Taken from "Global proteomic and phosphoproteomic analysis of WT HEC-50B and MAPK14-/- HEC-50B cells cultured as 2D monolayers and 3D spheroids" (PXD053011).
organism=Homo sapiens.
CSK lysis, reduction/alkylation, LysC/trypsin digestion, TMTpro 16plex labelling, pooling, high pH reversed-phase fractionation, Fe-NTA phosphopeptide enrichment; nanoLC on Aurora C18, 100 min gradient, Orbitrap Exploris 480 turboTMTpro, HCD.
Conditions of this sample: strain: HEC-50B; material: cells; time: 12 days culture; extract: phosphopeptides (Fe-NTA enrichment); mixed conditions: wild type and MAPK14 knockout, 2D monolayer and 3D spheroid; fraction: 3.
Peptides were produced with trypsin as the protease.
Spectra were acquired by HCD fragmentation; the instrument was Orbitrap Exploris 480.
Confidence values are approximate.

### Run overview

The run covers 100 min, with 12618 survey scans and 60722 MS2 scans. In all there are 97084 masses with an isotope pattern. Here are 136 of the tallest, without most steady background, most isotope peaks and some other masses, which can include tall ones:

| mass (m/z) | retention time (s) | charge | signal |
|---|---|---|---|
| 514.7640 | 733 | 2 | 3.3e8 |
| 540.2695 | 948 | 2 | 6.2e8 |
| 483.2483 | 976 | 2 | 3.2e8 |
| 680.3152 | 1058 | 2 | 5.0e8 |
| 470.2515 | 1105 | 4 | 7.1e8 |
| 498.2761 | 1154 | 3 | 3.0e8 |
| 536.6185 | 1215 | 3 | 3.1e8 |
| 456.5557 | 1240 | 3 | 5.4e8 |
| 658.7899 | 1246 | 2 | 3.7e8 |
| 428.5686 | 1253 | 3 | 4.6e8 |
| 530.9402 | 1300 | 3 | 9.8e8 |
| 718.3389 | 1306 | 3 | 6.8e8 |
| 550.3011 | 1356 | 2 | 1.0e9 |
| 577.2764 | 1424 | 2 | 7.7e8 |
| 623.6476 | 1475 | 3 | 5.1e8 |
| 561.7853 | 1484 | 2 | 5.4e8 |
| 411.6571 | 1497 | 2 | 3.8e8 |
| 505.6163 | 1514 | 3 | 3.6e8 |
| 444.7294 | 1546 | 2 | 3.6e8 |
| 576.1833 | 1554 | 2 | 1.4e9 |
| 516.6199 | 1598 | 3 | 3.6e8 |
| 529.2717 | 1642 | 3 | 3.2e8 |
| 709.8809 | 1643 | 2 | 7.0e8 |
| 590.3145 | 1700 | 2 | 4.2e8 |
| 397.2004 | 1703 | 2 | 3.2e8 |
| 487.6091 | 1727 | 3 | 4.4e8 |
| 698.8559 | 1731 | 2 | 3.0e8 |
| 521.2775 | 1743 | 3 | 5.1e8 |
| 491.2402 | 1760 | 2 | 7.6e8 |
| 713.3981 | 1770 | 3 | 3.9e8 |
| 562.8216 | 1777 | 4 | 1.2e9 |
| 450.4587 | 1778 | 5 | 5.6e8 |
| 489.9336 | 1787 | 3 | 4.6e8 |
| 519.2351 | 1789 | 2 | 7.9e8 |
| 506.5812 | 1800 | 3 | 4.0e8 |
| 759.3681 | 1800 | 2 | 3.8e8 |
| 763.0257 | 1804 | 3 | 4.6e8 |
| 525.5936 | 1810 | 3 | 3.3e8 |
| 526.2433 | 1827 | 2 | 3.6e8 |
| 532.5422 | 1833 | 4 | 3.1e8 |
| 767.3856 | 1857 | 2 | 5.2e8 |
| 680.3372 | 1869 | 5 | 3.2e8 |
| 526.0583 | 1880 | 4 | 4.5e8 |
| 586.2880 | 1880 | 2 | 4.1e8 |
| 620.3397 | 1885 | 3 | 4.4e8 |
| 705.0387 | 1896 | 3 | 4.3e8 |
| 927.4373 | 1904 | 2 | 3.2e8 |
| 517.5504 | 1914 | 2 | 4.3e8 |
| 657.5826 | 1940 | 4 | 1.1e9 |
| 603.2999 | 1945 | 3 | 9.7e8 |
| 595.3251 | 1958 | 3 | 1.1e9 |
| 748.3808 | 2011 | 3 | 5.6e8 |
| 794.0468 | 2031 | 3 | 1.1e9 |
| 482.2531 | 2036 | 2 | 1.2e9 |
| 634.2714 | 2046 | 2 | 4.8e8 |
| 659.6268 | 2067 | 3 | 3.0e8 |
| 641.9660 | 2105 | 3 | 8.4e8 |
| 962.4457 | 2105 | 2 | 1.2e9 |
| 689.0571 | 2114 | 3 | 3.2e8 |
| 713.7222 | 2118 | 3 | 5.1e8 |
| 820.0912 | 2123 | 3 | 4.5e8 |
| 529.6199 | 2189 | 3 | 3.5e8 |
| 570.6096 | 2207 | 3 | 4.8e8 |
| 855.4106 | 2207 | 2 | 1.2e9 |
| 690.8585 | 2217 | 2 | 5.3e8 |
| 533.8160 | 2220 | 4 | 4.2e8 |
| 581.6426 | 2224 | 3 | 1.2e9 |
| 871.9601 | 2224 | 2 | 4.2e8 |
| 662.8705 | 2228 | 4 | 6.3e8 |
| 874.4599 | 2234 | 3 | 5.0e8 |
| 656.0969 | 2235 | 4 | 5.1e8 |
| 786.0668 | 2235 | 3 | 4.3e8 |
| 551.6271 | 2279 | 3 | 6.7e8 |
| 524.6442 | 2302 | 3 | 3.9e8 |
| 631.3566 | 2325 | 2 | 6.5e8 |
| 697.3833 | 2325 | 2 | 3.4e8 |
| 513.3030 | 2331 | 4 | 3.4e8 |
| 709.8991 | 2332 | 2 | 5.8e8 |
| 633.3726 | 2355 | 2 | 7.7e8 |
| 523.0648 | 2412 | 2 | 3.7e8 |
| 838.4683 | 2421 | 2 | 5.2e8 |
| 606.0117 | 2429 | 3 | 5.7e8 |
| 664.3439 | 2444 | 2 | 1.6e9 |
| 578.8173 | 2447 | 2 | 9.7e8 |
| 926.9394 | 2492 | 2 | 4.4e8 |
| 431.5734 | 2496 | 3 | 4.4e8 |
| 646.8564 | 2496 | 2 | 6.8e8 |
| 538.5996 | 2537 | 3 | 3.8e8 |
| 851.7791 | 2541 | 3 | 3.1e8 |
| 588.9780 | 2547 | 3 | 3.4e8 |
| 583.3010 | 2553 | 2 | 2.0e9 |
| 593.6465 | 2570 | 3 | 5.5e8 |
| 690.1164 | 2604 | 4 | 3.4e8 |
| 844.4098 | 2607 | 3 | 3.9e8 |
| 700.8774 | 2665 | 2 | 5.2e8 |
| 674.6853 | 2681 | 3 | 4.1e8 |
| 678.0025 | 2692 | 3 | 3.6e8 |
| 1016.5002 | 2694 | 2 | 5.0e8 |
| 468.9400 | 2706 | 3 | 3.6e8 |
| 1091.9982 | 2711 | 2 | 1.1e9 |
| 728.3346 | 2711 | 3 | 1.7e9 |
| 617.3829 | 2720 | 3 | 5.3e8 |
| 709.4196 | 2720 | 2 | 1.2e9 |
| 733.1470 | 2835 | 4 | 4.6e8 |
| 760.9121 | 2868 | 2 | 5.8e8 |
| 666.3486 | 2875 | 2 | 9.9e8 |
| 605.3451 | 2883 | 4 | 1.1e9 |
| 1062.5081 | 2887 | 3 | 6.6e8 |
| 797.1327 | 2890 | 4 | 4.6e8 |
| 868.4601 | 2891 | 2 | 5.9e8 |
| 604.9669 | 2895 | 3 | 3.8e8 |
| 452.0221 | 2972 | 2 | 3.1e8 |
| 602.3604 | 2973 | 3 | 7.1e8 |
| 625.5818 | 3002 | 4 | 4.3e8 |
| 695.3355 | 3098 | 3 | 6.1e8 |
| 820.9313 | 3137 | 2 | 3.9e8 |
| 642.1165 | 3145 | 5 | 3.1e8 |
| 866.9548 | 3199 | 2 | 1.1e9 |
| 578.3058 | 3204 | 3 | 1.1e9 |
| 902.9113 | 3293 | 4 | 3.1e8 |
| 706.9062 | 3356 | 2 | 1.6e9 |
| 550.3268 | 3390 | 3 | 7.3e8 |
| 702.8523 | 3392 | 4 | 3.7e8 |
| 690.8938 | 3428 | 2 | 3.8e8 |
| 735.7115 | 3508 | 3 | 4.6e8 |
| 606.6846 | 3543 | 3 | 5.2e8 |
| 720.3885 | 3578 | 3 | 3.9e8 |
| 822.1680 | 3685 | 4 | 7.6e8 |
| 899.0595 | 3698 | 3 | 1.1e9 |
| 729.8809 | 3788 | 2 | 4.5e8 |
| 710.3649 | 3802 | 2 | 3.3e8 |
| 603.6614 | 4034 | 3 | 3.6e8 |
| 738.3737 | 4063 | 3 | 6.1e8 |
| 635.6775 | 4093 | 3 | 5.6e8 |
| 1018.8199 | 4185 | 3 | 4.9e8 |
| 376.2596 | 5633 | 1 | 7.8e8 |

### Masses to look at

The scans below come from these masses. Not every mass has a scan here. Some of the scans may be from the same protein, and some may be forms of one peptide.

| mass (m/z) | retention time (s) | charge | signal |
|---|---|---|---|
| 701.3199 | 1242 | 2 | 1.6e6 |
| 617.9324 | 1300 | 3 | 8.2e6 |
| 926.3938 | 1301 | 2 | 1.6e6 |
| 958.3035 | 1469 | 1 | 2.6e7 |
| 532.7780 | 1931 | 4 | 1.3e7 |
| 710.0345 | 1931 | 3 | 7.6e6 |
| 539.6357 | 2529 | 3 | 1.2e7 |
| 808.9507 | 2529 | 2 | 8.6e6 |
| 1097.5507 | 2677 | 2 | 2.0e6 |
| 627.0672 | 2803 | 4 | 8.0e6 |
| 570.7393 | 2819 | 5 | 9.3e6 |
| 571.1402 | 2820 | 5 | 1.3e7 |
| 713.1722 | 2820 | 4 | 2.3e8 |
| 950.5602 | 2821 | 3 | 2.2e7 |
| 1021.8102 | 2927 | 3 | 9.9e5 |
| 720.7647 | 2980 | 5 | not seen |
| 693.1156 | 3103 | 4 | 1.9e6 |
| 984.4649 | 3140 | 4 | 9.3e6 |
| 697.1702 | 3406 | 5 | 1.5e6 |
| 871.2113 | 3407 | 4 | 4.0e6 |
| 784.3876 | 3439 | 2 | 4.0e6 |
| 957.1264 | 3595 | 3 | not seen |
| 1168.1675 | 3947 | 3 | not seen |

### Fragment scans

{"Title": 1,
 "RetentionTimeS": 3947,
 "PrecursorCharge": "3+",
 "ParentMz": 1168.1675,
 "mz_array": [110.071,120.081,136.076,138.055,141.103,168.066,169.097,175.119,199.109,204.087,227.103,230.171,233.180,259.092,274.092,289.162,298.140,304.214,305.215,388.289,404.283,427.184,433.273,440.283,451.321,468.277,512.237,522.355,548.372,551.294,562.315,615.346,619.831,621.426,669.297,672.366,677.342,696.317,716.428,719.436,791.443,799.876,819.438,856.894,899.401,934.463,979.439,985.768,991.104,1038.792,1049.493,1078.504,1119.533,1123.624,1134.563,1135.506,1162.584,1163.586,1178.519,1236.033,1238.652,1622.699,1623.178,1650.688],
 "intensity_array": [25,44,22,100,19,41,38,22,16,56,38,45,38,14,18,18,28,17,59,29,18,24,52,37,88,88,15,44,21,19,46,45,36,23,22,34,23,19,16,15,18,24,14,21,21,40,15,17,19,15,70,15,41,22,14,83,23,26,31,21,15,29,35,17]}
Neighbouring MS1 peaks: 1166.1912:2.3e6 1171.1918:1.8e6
Call: [TMTpro]-YFGFDDLSES[Phospho]EDDEDDDC[Carbamidomethyl]QVERK[TMTpro] via the M+1 peak
Confidence: low, 55%
Lower-ranked matches: [TMTpro]-YFGFDDLS[Phospho]ESEDDEDDDC[Carbamidomethyl]QVERK[TMTpro] via the M+1 peak (low, 45%)
Too few site-determining ions to place the modification firmly.
Source protein: Wings apart-like protein homolog (WAPL, Q7Z5K2)
Annotated peaks under the best match:
mz,ion
120.081,imm F
136.076,imm Y
304.214,y2++
305.215,tag ion
440.283,a1
451.321,y1
468.277,b1
562.315,y6++
615.346,b2
619.831,y7++
672.366,b3
677.342,y8++
719.436,y3-NH3
791.443,a4
819.438,b4
856.894,y11++
934.463,b5
1049.493,b6
1123.624,y6
1162.584,b7
1163.586,b7 isotope
1238.652,y7

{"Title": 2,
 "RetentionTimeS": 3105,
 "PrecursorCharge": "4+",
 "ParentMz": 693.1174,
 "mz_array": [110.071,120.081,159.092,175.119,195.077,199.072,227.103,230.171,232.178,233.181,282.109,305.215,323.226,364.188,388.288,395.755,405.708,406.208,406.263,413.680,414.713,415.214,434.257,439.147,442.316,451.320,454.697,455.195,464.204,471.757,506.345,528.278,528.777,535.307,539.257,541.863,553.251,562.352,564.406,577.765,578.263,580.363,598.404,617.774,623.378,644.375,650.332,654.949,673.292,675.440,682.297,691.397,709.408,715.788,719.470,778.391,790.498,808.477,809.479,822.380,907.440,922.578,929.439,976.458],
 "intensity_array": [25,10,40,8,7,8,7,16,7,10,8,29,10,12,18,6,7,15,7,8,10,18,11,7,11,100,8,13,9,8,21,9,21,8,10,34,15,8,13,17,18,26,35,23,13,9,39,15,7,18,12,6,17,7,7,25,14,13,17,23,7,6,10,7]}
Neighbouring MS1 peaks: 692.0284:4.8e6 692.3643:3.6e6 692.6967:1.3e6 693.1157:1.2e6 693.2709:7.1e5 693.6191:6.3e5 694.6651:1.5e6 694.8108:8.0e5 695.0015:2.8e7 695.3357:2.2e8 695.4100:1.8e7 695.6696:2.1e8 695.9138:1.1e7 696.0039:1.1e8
Call: [TMTpro]-ESEQES[Phospho]EEEILAQK[TMTpro]K[TMTpro]
Confidence: very high, 99%
Lower-ranked matches: -
Source protein: HIRA-interacting protein 3 (HIRIP3, Q9BW71)
Annotated peaks:
mz,ion
305.215,tag ion
406.263,a1
434.257,b1
442.316,y2++
451.320,y1
506.345,y3++
541.863,y4++
598.404,y5++
650.332,b3
654.949,y6++
719.470,y7++
778.391,b4
907.440,b5
976.458,b6-H3PO4

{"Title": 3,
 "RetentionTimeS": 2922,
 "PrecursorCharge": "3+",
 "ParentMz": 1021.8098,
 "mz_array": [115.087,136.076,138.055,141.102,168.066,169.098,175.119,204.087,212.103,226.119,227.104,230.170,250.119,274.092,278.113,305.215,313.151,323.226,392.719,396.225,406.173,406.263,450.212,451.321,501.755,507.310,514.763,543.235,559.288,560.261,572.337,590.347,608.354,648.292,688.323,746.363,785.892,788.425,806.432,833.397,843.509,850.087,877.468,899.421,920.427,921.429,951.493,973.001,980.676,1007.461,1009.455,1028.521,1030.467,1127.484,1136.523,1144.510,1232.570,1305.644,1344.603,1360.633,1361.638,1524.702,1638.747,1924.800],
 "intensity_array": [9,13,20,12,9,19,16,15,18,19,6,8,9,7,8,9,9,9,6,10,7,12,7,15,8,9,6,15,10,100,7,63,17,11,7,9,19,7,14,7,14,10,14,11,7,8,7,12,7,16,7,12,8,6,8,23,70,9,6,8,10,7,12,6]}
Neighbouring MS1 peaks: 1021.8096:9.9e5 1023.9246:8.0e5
Call: [TMTpro]-TTT[Phospho]PNMNPAINYQPQSSSSVPC[Carbamidomethyl]QR via the M+1 peak
Confidence: high, 95%
Lower-ranked matches: -
Source protein: Transcriptional repressor p66-beta (GATAD2B, Q8WXI9)
Annotated peaks:
mz,ion
136.076,imm Y
141.102,internal PA-CO
169.098,internal PA
175.119,y1
212.103,internal PN
226.119,internal QP
250.119,internal NY-CO
278.113,internal NY
305.215,tag ion
313.151,internal PQS
396.225,internal NPAI
406.173,internal NYQ
406.263,b1
507.310,b2
543.235,y4-NH3
559.288,internal PAINY
560.261,y4
590.347,b3-H3PO4
688.323,b3
746.363,y6
833.397,y7
899.421,b5
920.427,y8
921.429,y8 isotope
1007.461,y9
1030.467,b6
1127.484,b7-NH3
1144.510,b7
1232.570,y11
1360.633,y12
1361.638,y12 isotope

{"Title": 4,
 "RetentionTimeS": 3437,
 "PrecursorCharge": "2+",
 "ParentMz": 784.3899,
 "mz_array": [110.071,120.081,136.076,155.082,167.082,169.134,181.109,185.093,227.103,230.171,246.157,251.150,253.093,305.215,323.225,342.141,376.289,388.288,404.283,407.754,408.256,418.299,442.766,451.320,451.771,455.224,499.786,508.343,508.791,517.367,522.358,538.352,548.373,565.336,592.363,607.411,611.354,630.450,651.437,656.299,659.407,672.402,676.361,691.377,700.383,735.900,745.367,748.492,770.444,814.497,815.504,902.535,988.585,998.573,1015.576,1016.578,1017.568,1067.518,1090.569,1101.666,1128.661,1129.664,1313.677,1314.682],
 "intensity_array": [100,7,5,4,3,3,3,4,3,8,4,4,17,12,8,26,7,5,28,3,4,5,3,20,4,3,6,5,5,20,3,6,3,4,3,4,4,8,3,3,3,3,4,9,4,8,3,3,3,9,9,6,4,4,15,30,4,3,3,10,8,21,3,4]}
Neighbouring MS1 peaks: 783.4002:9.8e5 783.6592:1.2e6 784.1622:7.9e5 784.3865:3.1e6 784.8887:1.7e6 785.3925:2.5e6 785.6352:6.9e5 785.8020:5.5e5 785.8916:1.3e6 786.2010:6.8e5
Call: [TMTpro]-VLLS[Phospho]DSNLHDA
Confidence: very high, 98%
Lower-ranked matches: -
Source protein: Anamorsin (CIAPIN1, Q6FI81)
Annotated peaks:
mz,ion
110.071,imm H
251.150,internal LH
253.093,internal HD
305.215,tag ion
342.141,y3
376.289,a1
404.283,b1
455.224,y4
517.367,b2
630.450,b3
656.299,y6
814.497,b5-H3PO4
815.504,b5-H3PO4 isotope
1015.576,b7-H3PO4
1128.661,b8-H3PO4

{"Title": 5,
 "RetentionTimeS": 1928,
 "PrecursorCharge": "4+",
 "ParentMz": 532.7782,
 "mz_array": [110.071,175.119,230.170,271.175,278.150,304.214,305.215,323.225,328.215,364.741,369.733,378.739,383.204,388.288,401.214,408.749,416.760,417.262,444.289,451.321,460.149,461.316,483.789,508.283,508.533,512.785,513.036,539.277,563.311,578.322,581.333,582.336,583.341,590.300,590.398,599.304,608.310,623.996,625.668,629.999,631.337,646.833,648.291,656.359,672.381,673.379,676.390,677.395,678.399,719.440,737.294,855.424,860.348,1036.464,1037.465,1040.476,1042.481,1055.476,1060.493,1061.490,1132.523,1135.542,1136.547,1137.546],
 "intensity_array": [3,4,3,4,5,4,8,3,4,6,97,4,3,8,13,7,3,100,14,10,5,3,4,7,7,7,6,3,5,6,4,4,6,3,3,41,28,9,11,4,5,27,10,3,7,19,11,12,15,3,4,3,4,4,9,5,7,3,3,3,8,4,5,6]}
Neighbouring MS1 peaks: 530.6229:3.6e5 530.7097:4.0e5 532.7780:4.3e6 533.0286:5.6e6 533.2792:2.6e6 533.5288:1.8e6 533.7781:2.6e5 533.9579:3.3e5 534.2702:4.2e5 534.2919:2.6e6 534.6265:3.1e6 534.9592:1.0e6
Call: [TMTpro]-RPPT[Phospho]PC[Carbamidomethyl]SDPERK[TMTpro]
Confidence: very high, 99%
Lower-ranked matches: -
Source protein: HIRA-interacting protein 3 (HIRIP3, Q9BW71)
Annotated peaks:
mz,ion
271.175,b2-NH3++
304.214,y2++
305.215,tag ion
328.215,b3++
369.733,b4-H3PO4++
383.204,internal PER
408.749,y4-NH3++
417.262,y4++
451.321,y1
460.149,internal PC[Carbamidomethyl]SD
461.316,b1
508.283,prec-H3PO4++++
508.533,prec-H3PO4++++ isotope
590.398,y2-NH3
599.304,b8-H3PO4++
646.833,y8++
648.291,b8++
719.440,y3-NH3

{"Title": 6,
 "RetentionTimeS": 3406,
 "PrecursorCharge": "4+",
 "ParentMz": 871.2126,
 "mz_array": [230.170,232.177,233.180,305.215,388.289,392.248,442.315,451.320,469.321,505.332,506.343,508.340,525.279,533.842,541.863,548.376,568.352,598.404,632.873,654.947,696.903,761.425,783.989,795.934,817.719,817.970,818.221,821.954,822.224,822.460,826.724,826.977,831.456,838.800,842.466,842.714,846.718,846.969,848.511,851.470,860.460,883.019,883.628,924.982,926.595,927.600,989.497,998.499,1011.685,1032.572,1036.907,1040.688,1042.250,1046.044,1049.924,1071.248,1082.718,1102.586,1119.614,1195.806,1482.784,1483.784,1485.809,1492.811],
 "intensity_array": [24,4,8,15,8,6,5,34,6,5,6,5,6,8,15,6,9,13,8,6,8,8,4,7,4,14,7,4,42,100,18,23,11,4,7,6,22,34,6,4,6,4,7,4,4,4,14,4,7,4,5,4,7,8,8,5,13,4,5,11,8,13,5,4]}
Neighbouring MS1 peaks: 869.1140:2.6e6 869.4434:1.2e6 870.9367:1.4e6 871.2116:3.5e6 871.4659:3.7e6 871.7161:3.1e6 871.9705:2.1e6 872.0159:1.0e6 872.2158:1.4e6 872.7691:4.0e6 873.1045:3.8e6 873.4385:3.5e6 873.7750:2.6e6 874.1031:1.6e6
Against scan 2, this peptide measures about 712.38 Da heavier. Shared peaks include that scan's y1, y2++, y3++, y4++, y5++ and y6++.
Call: [TMTpro]-SLK[TMTpro]ES[Phospho]EQES[Phospho]EEEILAQK[TMTpro]K[TMTpro]
Confidence: very high, 99%
Lower-ranked matches: -
Source protein: HIRA-interacting protein 3 (HIRIP3, Q9BW71)
Annotated peaks:
mz,ion
305.215,tag ion
392.248,b1
442.315,y2++
451.320,y1
469.321,b3++
505.332,b2
506.343,y3++
533.842,b4++
541.863,y4++
568.352,b5-H3PO4++
598.404,y5++
632.873,b6-H3PO4++
654.947,y6++
696.903,b7-H3PO4++
761.425,b8-H3PO4++
783.989,y8++
846.718,prec-H3PO4++++
846.969,prec-H3PO4++++ isotope
848.511,y9++
883.019,y10-H3PO4++
883.628,y2
1011.685,y3
1082.718,y4
1195.806,y5

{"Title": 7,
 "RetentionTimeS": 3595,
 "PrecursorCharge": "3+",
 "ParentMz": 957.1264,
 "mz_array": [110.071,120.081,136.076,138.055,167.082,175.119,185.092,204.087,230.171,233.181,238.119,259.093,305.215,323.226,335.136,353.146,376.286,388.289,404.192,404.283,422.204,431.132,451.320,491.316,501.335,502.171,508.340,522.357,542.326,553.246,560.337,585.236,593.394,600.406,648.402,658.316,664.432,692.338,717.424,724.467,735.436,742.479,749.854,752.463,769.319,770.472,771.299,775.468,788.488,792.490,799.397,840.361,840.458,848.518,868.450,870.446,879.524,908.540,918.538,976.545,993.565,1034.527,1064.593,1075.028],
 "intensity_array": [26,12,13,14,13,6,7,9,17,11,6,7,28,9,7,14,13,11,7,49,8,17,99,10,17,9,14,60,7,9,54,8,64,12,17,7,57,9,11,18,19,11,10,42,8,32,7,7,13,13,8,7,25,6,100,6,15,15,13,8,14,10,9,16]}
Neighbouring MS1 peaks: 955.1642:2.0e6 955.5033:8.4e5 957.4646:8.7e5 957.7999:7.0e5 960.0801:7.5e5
Call: [TMTpro]-VSS[Phospho]PLPS[Phospho]PSAMTDAANSQAAAK[TMTpro]
Confidence: high, 90%
Lower-ranked matches: [TMTpro]-VSS[Phospho]PLPSPS[Phospho]AMTDAANSQAAAK[TMTpro] (very low, 5%)
Too few site-determining ions to place the modification firmly.
Source protein: Transcriptional repressor p66-beta (GATAD2B, Q8WXI9)
Annotated peaks under the best match:
mz,ion
167.082,internal PS-H2O
185.092,internal PS
305.215,tag ion
376.286,a1
404.283,b1
451.320,y1
491.316,b2
522.357,y2
560.337,b3-H3PO4
593.394,y3
658.316,b3
664.432,y4
770.472,b5-H3PO4
775.468,y5-NH3
792.490,y5
840.458,a5
868.450,b5
879.524,y6
976.545,y7-NH3
993.565,y7
1034.527,b7-H3PO4
1064.593,y8

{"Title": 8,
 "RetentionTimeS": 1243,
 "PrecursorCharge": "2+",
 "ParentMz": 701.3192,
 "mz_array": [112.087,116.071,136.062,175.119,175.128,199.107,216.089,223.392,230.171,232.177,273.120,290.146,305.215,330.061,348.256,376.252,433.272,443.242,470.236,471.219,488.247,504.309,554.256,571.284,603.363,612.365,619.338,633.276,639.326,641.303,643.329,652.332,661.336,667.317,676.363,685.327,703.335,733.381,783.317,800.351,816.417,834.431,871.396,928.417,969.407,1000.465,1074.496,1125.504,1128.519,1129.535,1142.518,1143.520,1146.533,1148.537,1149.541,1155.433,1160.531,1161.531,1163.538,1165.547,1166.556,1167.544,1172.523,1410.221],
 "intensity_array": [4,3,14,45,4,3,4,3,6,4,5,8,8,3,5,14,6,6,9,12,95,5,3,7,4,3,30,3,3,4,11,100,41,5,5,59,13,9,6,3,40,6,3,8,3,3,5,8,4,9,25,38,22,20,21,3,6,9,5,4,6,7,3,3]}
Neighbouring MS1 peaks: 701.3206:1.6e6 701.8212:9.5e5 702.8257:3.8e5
Call: [TMTpro]-AGADGGT[Phospho]PTDR
Confidence: very high, 99%
Lower-ranked matches: -
Source protein: Zinc finger CCCH domain-containing protein 4 (ZC3H4, Q9UPT8)
Annotated peaks:
mz,ion
112.087,imm R-NH3
175.119,y1
199.107,internal PT
273.120,y2-NH3
290.146,y2
305.215,tag ion
348.256,a1
376.252,b1
433.272,b2
470.236,y4-H2O
471.219,y4-NH3
488.247,y4
504.309,b3
571.284,y5-H3PO4
619.338,b4
652.332,prec-H3PO4++
676.363,b5
685.327,y7-H3PO4
733.381,b6
800.351,y8-H3PO4
816.417,b7-H3PO4
871.396,y9-H3PO4
928.417,y10-H3PO4
1129.535,b10-H3PO4

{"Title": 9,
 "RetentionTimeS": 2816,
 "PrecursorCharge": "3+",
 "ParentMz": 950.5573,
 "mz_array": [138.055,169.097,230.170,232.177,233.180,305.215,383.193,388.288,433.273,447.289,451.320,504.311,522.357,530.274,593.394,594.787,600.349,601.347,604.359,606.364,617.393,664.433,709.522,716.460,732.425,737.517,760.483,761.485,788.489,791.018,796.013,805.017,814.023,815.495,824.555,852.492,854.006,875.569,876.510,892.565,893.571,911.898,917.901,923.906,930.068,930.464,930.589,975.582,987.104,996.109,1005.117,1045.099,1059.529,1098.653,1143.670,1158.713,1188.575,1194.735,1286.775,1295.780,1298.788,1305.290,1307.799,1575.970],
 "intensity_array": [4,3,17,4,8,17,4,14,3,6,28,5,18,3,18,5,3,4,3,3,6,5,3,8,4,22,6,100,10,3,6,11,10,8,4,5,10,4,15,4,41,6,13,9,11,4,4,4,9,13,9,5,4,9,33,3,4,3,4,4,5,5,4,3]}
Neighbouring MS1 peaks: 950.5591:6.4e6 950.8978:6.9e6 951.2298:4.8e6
Call: [TMTpro]-K[TMTpro]SS[Phospho]PSVK[TMTpro]PAVDPAAAK[TMTpro]
Confidence: very high, 98%
Lower-ranked matches: -
Source protein: Anamorsin (CIAPIN1, Q6FI81)
Annotated peaks:
mz,ion
169.097,internal PA
305.215,tag ion
383.193,internal PAVD
447.289,b3-H3PO4++
451.320,y1
522.357,y2
593.394,y3
664.433,y4
709.522,a1
716.460,internal PSVK[TMTpro]
737.517,b1
761.485,y5
788.489,y10++
805.017,b7-H3PO4++
824.555,b2
854.006,b7++
876.510,y6
893.571,b3-H3PO4
917.901,prec-H3PO4+++
930.068,y13++
975.582,y7
996.109,b11-H3PO4++
1045.099,b11++
1143.670,y9
1575.970,y10

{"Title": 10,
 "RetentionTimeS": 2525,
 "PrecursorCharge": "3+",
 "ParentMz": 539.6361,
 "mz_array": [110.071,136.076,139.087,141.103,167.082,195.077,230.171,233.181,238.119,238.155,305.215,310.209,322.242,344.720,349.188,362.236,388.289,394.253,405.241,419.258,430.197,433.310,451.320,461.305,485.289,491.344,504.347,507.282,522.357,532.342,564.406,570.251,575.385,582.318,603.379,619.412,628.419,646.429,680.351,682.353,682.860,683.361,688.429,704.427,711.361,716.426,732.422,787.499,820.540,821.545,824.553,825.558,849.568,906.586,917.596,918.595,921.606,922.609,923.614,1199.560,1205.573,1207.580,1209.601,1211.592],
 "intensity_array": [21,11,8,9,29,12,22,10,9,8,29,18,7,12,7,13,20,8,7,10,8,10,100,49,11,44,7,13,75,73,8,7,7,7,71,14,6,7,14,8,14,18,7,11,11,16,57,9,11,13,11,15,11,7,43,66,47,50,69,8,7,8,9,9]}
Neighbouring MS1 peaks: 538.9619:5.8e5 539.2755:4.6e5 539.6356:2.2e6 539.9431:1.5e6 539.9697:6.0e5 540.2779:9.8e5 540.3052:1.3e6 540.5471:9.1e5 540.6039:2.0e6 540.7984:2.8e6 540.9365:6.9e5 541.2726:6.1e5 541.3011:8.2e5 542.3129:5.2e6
Call: [TMTpro]-GVAAEVS[Phospho]PAK[TMTpro]
Confidence: very high, 99%
Lower-ranked matches: -
Source protein: HIRA-interacting protein 3 (HIRIP3, Q9BW71)
Annotated peaks:
mz,ion
305.215,tag ion
310.209,y3++
344.720,y4-H3PO4++
362.236,b1
394.253,y5-H3PO4++
433.310,a2
451.320,y1
461.305,b2
504.347,a3
522.357,y2
532.342,b3
575.385,a4
603.379,b4
619.412,y3
688.429,y4-H3PO4
704.427,a5
732.422,b5
787.499,y5-H3PO4

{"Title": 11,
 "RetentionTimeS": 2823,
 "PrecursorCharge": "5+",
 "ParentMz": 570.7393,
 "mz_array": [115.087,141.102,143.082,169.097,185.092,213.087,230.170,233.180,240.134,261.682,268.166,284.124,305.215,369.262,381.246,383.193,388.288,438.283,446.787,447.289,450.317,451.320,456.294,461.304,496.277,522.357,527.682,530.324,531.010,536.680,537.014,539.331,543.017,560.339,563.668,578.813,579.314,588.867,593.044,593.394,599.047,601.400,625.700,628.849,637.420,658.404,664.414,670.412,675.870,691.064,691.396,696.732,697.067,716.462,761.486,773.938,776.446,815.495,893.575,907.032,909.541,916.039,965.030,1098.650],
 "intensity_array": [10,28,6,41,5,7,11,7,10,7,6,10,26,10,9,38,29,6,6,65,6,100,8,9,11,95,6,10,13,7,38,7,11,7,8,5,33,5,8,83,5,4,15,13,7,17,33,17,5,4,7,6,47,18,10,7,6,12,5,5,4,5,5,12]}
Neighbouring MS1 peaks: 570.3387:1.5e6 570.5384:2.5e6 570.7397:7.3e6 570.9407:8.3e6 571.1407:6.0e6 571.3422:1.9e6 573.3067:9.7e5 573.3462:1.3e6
The same neutral mass as scan 9, at another charge and at about the same time. Recurring here: that scan's y1, y2, y3 and y5.
Call: [TMTpro]-K[TMTpro]SS[Phospho]PSVK[TMTpro]PAVDPAAAK[TMTpro]
Confidence: high, 90%
Lower-ranked matches: [TMTpro]-K[TMTpro]S[Phospho]SPSVK[TMTpro]PAVDPAAAK[TMTpro] (very low, 5%)
Too few site-determining ions to place the modification firmly.
Source protein: Anamorsin (CIAPIN1, Q6FI81)
Annotated peaks under the best match:
mz,ion
115.087,internal AA-CO
141.102,internal PA-CO
143.082,internal AA
169.097,internal PA
185.092,internal PS
213.087,internal DP
240.134,internal PAA
261.682,y2++
268.166,internal PAV
284.124,internal DPA
305.215,tag ion
369.262,b1++
381.246,y5++
383.193,internal PAVD
447.289,b3-H3PO4++
451.320,y1
496.277,b3++
522.357,y2
539.331,b5-H3PO4++
579.314,b5-H2O++
588.867,b6-H3PO4++
593.394,y3
601.400,internal K[TMTpro]PA
625.700,b9+++
628.849,b6-H2O++
697.067,b11+++
716.462,internal PSVK[TMTpro]
761.486,y5
893.575,b3-H3PO4

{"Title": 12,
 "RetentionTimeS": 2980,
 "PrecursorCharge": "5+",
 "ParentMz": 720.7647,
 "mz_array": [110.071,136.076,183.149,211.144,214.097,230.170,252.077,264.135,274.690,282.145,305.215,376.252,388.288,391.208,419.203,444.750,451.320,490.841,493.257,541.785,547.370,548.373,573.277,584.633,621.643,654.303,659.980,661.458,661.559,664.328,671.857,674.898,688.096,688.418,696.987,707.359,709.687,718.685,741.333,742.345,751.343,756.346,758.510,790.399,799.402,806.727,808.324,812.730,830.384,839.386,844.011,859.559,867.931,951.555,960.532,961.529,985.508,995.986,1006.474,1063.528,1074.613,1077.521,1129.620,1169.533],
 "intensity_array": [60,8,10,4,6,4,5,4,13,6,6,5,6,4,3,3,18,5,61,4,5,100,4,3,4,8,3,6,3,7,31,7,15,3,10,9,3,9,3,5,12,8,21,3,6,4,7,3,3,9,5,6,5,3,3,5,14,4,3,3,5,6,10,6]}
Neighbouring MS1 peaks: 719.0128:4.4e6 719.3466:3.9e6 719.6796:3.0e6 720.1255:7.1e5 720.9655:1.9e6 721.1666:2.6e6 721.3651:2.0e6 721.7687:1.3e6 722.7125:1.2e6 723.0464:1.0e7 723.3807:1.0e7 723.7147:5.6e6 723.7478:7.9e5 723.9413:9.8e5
Call: [TMTpro]-YREYS[Phospho]PPYAPSHQQYPPSHATPLPK[TMTpro]
Confidence: very high, 99%
Lower-ranked matches: -
Source protein: Zinc finger CCCH domain-containing protein 4 (ZC3H4, Q9UPT8)
Annotated peaks:
mz,ion
110.071,imm H
136.076,imm Y
183.149,internal PL-CO
211.144,internal PL
264.135,internal PPS-H2O
274.690,y2++
282.145,internal PPS
305.215,tag ion
419.203,internal PPSH
451.320,y1
493.257,b5-H3PO4++
541.785,b6-H3PO4++
548.373,y2
654.303,b13+++
661.458,y3
674.898,y10++
696.987,b14+++
707.359,b9-H3PO4++
741.333,internal PSHQQY
751.343,b15+++
756.346,b9++
758.510,y4
799.402,b11-H3PO4++
839.386,b11-H2O++
859.559,y5
867.931,b12-H3PO4++
985.508,b5-H3PO4
995.986,b14-H3PO4++
1077.521,b15-H3PO4++

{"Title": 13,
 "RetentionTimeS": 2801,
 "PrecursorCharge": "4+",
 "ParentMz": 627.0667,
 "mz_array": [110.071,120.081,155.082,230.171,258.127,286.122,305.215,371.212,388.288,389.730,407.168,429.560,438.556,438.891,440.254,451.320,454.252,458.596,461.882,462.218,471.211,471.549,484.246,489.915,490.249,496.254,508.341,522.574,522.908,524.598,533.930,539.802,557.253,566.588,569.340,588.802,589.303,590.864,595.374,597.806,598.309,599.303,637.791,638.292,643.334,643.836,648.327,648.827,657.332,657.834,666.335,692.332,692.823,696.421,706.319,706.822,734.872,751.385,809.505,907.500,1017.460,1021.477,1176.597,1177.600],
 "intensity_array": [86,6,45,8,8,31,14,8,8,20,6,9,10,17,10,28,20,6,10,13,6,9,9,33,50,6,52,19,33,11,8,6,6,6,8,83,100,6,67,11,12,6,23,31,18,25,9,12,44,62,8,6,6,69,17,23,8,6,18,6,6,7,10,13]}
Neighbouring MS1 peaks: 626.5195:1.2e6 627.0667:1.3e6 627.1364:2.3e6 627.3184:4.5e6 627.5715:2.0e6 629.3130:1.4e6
Call: [TMTpro]-RTFS[Phospho]EPGDHPGMLTSGK[TMTpro]
Confidence: high, 90%
Lower-ranked matches: [TMTpro]-RT[Phospho]FSEPGDHPGMLTSGK[TMTpro] (very low, 10%)
Too few site-determining ions to place the modification firmly.
Source protein: Uridine-cytidine kinase 1 (UCK1, Q9HA47)
Annotated peaks under the best match:
mz,ion
110.071,imm H
120.081,imm F
155.082,internal PG
286.122,internal PGM
305.215,tag ion
389.730,b4-H3PO4++
407.168,internal PGDH
451.320,y1
454.252,b5-H3PO4++
471.211,b9+++
471.549,b9+++ isotope
508.341,y2
522.574,b11+++
522.908,b11+++ isotope
588.802,b8-H3PO4++
589.303,b8-H3PO4++ isotope
595.374,y3
637.791,b8++
638.292,b8++ isotope
657.332,b9-H3PO4++
657.834,b9-H3PO4++ isotope
696.421,y4
706.319,b9++
706.822,b9++ isotope
809.505,y5
907.500,b5-H3PO4
1176.597,b8-H3PO4
1177.600,b8-H3PO4 isotope

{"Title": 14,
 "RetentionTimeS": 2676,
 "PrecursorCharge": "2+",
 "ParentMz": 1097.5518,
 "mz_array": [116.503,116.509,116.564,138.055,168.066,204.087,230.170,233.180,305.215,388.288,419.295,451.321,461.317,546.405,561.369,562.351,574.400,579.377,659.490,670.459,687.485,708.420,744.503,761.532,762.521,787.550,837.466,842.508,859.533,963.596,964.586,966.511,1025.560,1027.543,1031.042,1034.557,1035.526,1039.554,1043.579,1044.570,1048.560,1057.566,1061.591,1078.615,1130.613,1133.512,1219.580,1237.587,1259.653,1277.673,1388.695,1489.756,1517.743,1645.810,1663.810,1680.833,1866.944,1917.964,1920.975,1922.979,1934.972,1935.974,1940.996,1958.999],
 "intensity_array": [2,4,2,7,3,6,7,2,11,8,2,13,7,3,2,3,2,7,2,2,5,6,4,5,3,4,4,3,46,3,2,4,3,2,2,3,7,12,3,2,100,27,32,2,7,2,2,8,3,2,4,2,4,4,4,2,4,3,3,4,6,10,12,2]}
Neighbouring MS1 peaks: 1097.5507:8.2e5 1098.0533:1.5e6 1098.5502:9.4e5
Call: [TMTpro]-RLLGDSDS[Phospho]EEEQK[TMTpro]
Confidence: very high, 99%
Lower-ranked matches: -
Source protein: HIRA-interacting protein 3 (HIRIP3, Q9BW71)
Annotated peaks:
mz,ion
305.215,tag ion
451.321,y1
461.317,b1
546.405,a2
561.369,y2-H2O
562.351,y2-NH3
574.400,b2
579.377,y2
659.490,a3
670.459,b3-NH3
687.485,b3
708.420,y3
744.503,b4
837.466,y4
842.508,b5-NH3
859.533,b5
966.511,y5
1035.526,y6-H3PO4
1043.579,b7-H2O
1044.570,b7-NH3
1048.560,prec-H3PO4++
1061.591,b7
1130.613,b8-H3PO4
1133.512,y6
1237.587,y8-H3PO4
1259.653,b9-H3PO4
1388.695,b10-H3PO4
1517.743,b11-H3PO4
1645.810,b12-H3PO4

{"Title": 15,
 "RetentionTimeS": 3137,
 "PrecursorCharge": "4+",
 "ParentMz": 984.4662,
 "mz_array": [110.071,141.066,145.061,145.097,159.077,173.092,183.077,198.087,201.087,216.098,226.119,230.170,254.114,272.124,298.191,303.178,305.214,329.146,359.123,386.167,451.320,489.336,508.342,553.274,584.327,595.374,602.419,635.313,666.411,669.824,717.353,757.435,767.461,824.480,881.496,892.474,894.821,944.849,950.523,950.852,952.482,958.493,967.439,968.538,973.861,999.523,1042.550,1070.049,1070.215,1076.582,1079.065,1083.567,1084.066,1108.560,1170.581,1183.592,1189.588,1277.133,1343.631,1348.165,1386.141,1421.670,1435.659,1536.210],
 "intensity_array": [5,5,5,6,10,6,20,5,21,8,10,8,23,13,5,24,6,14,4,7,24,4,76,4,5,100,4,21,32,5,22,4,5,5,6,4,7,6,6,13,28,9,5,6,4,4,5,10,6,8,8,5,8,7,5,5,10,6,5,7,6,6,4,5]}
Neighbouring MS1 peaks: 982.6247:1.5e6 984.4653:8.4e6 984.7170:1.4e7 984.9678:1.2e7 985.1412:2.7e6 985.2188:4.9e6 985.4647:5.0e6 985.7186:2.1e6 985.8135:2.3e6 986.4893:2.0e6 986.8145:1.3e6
Call: [Acetyl]-ASAGGEDC[Carbamidomethyl]ES[Phospho]PAPEADRPHQRPFLIGVSGGTASGK[TMTpro]
Confidence: high, 85%
Lower-ranked matches: something unlisted (very low, 15%)
Source protein: Uridine-cytidine kinase 1 (UCK1, Q9HA47)
Annotated peaks:
mz,ion
110.071,imm H
141.066,internal SA-H2O
145.061,internal SG
159.077,internal SA
173.092,a2
183.077,b2-H2O
198.087,internal SAG-H2O
201.087,b2
216.098,internal SAG
254.114,b3-H2O
272.124,b3
298.191,y3++
305.214,tag ion
329.146,b4
359.123,internal GGED
386.167,b5
451.320,y1
508.342,y2
595.374,y3
666.411,y4
767.461,y5
824.480,y6
881.496,y7
950.523,y25+++
950.852,y25+++ isotope
968.538,y8

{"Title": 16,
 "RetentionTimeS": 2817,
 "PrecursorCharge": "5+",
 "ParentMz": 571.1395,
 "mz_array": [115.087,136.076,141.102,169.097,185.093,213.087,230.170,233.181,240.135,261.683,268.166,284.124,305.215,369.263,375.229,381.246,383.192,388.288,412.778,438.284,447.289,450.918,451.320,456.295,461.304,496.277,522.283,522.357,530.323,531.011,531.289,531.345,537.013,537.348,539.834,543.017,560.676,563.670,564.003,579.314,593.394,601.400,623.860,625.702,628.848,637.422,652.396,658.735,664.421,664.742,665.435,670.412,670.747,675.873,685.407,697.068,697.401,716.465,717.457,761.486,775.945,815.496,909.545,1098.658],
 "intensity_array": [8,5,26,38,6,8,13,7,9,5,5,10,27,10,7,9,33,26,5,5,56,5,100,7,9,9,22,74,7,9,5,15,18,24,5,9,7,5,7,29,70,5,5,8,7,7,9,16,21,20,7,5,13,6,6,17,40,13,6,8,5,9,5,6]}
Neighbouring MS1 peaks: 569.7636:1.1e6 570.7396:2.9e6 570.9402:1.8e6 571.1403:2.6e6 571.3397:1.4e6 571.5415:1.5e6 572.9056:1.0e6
Call: [TMTpro]-K[TMTpro]SS[Phospho]PSVK[TMTpro]PAVDPAAAK[TMTpro] via the M+2 peak
Confidence: high, 90%
Lower-ranked matches: -
Source protein: Anamorsin (CIAPIN1, Q6FI81)
Annotated peaks:
mz,ion
141.102,internal PA-CO
169.097,internal PA
185.093,internal PS
213.087,internal DP
240.135,internal PAA
261.683,y2++
268.166,internal PAV
284.124,internal DPA
305.215,tag ion
369.263,b1++
381.246,y5++
383.192,internal PAVD
412.778,b2++
447.289,b3-H3PO4++
451.320,y1
496.277,b3++
522.357,y2
579.314,b5-H2O++
593.394,y3
601.400,internal K[TMTpro]PA
625.702,b9+++
628.848,b6-H2O++
697.068,b11+++
697.401,b11+++ isotope
716.465,internal PSVK[TMTpro]
761.486,y5

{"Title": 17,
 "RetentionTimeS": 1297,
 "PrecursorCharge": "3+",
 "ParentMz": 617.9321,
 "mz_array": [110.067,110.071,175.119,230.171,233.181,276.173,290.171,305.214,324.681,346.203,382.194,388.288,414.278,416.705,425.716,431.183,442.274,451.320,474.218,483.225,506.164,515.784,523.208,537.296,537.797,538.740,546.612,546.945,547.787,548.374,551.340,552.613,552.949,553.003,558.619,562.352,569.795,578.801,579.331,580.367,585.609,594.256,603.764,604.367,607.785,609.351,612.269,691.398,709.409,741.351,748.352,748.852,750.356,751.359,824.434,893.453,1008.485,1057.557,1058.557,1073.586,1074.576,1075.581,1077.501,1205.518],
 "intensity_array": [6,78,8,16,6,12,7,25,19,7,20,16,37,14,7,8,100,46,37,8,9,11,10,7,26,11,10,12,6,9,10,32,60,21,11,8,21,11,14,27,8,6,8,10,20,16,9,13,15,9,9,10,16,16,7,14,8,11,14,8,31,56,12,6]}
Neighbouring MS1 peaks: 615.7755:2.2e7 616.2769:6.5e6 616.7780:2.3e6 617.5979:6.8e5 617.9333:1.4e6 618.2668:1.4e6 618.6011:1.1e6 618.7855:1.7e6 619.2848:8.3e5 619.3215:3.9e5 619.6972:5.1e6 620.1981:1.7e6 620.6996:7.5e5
Call: [TMTpro]-HHS[Phospho]DS[Phospho]DEEK[TMTpro]
Confidence: very high, 99%
Lower-ranked matches: -
Source protein: Zinc finger CCCH domain-containing protein 4 (ZC3H4, Q9UPT8)
Annotated peaks:
mz,ion
110.071,imm H
290.171,b2++
305.214,tag ion
324.681,b3-H3PO4++
346.203,y3-H2O++
382.194,b4-H3PO4++
414.278,a1
431.183,b4++
442.274,b1
451.320,y1
523.208,b6-H3PO4++
551.340,a2
562.352,y2-H2O
579.331,b2
580.367,y2
691.398,y3-H2O
709.409,y3
824.434,y4
893.453,y5-H3PO4
1008.485,y6-H3PO4

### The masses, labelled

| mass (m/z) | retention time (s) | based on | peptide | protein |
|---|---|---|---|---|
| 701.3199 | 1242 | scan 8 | [TMTpro]-AGADGGT[Phospho]PTDR | ZC3H4 |
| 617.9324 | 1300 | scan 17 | [TMTpro]-HHS[Phospho]DS[Phospho]DEEK[TMTpro] | ZC3H4 |
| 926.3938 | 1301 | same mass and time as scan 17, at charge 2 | [TMTpro]-HHS[Phospho]DS[Phospho]DEEK[TMTpro] | ZC3H4 |
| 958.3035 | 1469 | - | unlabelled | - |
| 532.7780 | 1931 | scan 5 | [TMTpro]-RPPT[Phospho]PC[Carbamidomethyl]SDPERK[TMTpro] | HIRIP3 |
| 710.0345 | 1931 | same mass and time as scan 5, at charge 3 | [TMTpro]-RPPT[Phospho]PC[Carbamidomethyl]SDPERK[TMTpro] | HIRIP3 |
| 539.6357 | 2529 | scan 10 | [TMTpro]-GVAAEVS[Phospho]PAK[TMTpro] | HIRIP3 |
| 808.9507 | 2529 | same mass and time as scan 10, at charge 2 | [TMTpro]-GVAAEVS[Phospho]PAK[TMTpro] | HIRIP3 |
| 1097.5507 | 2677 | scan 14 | [TMTpro]-RLLGDSDS[Phospho]EEEQK[TMTpro] | HIRIP3 |
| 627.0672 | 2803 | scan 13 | [TMTpro]-RTFS[Phospho]EPGDHPGMLTSGK[TMTpro] (site uncertain) | UCK1 |
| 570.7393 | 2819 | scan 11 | [TMTpro]-K[TMTpro]SS[Phospho]PSVK[TMTpro]PAVDPAAAK[TMTpro] (site uncertain) | CIAPIN1 |
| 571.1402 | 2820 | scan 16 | [TMTpro]-K[TMTpro]SS[Phospho]PSVK[TMTpro]PAVDPAAAK[TMTpro] via the M+2 peak | CIAPIN1 |
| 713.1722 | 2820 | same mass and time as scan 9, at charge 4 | [TMTpro]-K[TMTpro]SS[Phospho]PSVK[TMTpro]PAVDPAAAK[TMTpro] | CIAPIN1 |
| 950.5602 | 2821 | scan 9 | [TMTpro]-K[TMTpro]SS[Phospho]PSVK[TMTpro]PAVDPAAAK[TMTpro] | CIAPIN1 |
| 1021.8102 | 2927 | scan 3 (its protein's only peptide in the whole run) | [TMTpro]-TTT[Phospho]PNMNPAINYQPQSSSSVPC[Carbamidomethyl]QR via the M+1 peak | GATAD2B (rests on one peptide) |
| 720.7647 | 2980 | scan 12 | [TMTpro]-YREYS[Phospho]PPYAPSHQQYPPSHATPLPK[TMTpro] | ZC3H4 |
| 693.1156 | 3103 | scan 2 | [TMTpro]-ESEQES[Phospho]EEEILAQK[TMTpro]K[TMTpro] | HIRIP3 |
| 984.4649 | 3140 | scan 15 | [Acetyl]-ASAGGEDC[Carbamidomethyl]ES[Phospho]PAPEADRPHQRPFLIGVSGGTASGK[TMTpro] | UCK1 |
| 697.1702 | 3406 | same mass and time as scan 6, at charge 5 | [TMTpro]-SLK[TMTpro]ES[Phospho]EQES[Phospho]EEEILAQK[TMTpro]K[TMTpro] | HIRIP3 |
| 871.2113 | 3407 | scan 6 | [TMTpro]-SLK[TMTpro]ES[Phospho]EQES[Phospho]EEEILAQK[TMTpro]K[TMTpro] | HIRIP3 |
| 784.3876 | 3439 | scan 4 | [TMTpro]-VLLS[Phospho]DSNLHDA | CIAPIN1 |
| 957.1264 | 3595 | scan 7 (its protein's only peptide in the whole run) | [TMTpro]-VSS[Phospho]PLPS[Phospho]PSAMTDAANSQAAAK[TMTpro] (site uncertain) | GATAD2B (rests on one peptide) |
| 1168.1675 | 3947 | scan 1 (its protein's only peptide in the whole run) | [TMTpro]-YFGFDDLSES[Phospho]EDDEDDDC[Carbamidomethyl]QVERK[TMTpro] via the M+1 peak (site uncertain) | WAPL (rests on one peptide) |

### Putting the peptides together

- Scans 2, 5, 6, 10 and 14: 5 peptides of HIRA-interacting protein 3 (HIRIP3, Q9BW71). These scans cover residues 81-92, 119-128, 219-236 and 284-296 of its 556 residues.
- Scans 3 and 7: 2 peptides of Transcriptional repressor p66-beta (GATAD2B, Q8WXI9). These scans cover residues 287-310 and 332-353 of its 593 residues.
- Scans 4, 9, 11 and 16: 2 peptides of Anamorsin (CIAPIN1, Q6FI81). These scans cover residues 181-196 and 302-312 of its 312 residues.
- Scans 8, 12 and 17: 3 peptides of Zinc finger CCCH domain-containing protein 4 (ZC3H4, Q9UPT8). These scans cover residues 90-98, 155-179 and 1204-1214 of its 1303 residues.
- Scans 13 and 15: 2 peptides of Uridine-cytidine kinase 1 (UCK1, Q9HA47). These scans cover residues 2-36 and 250-266 of its 277 residues.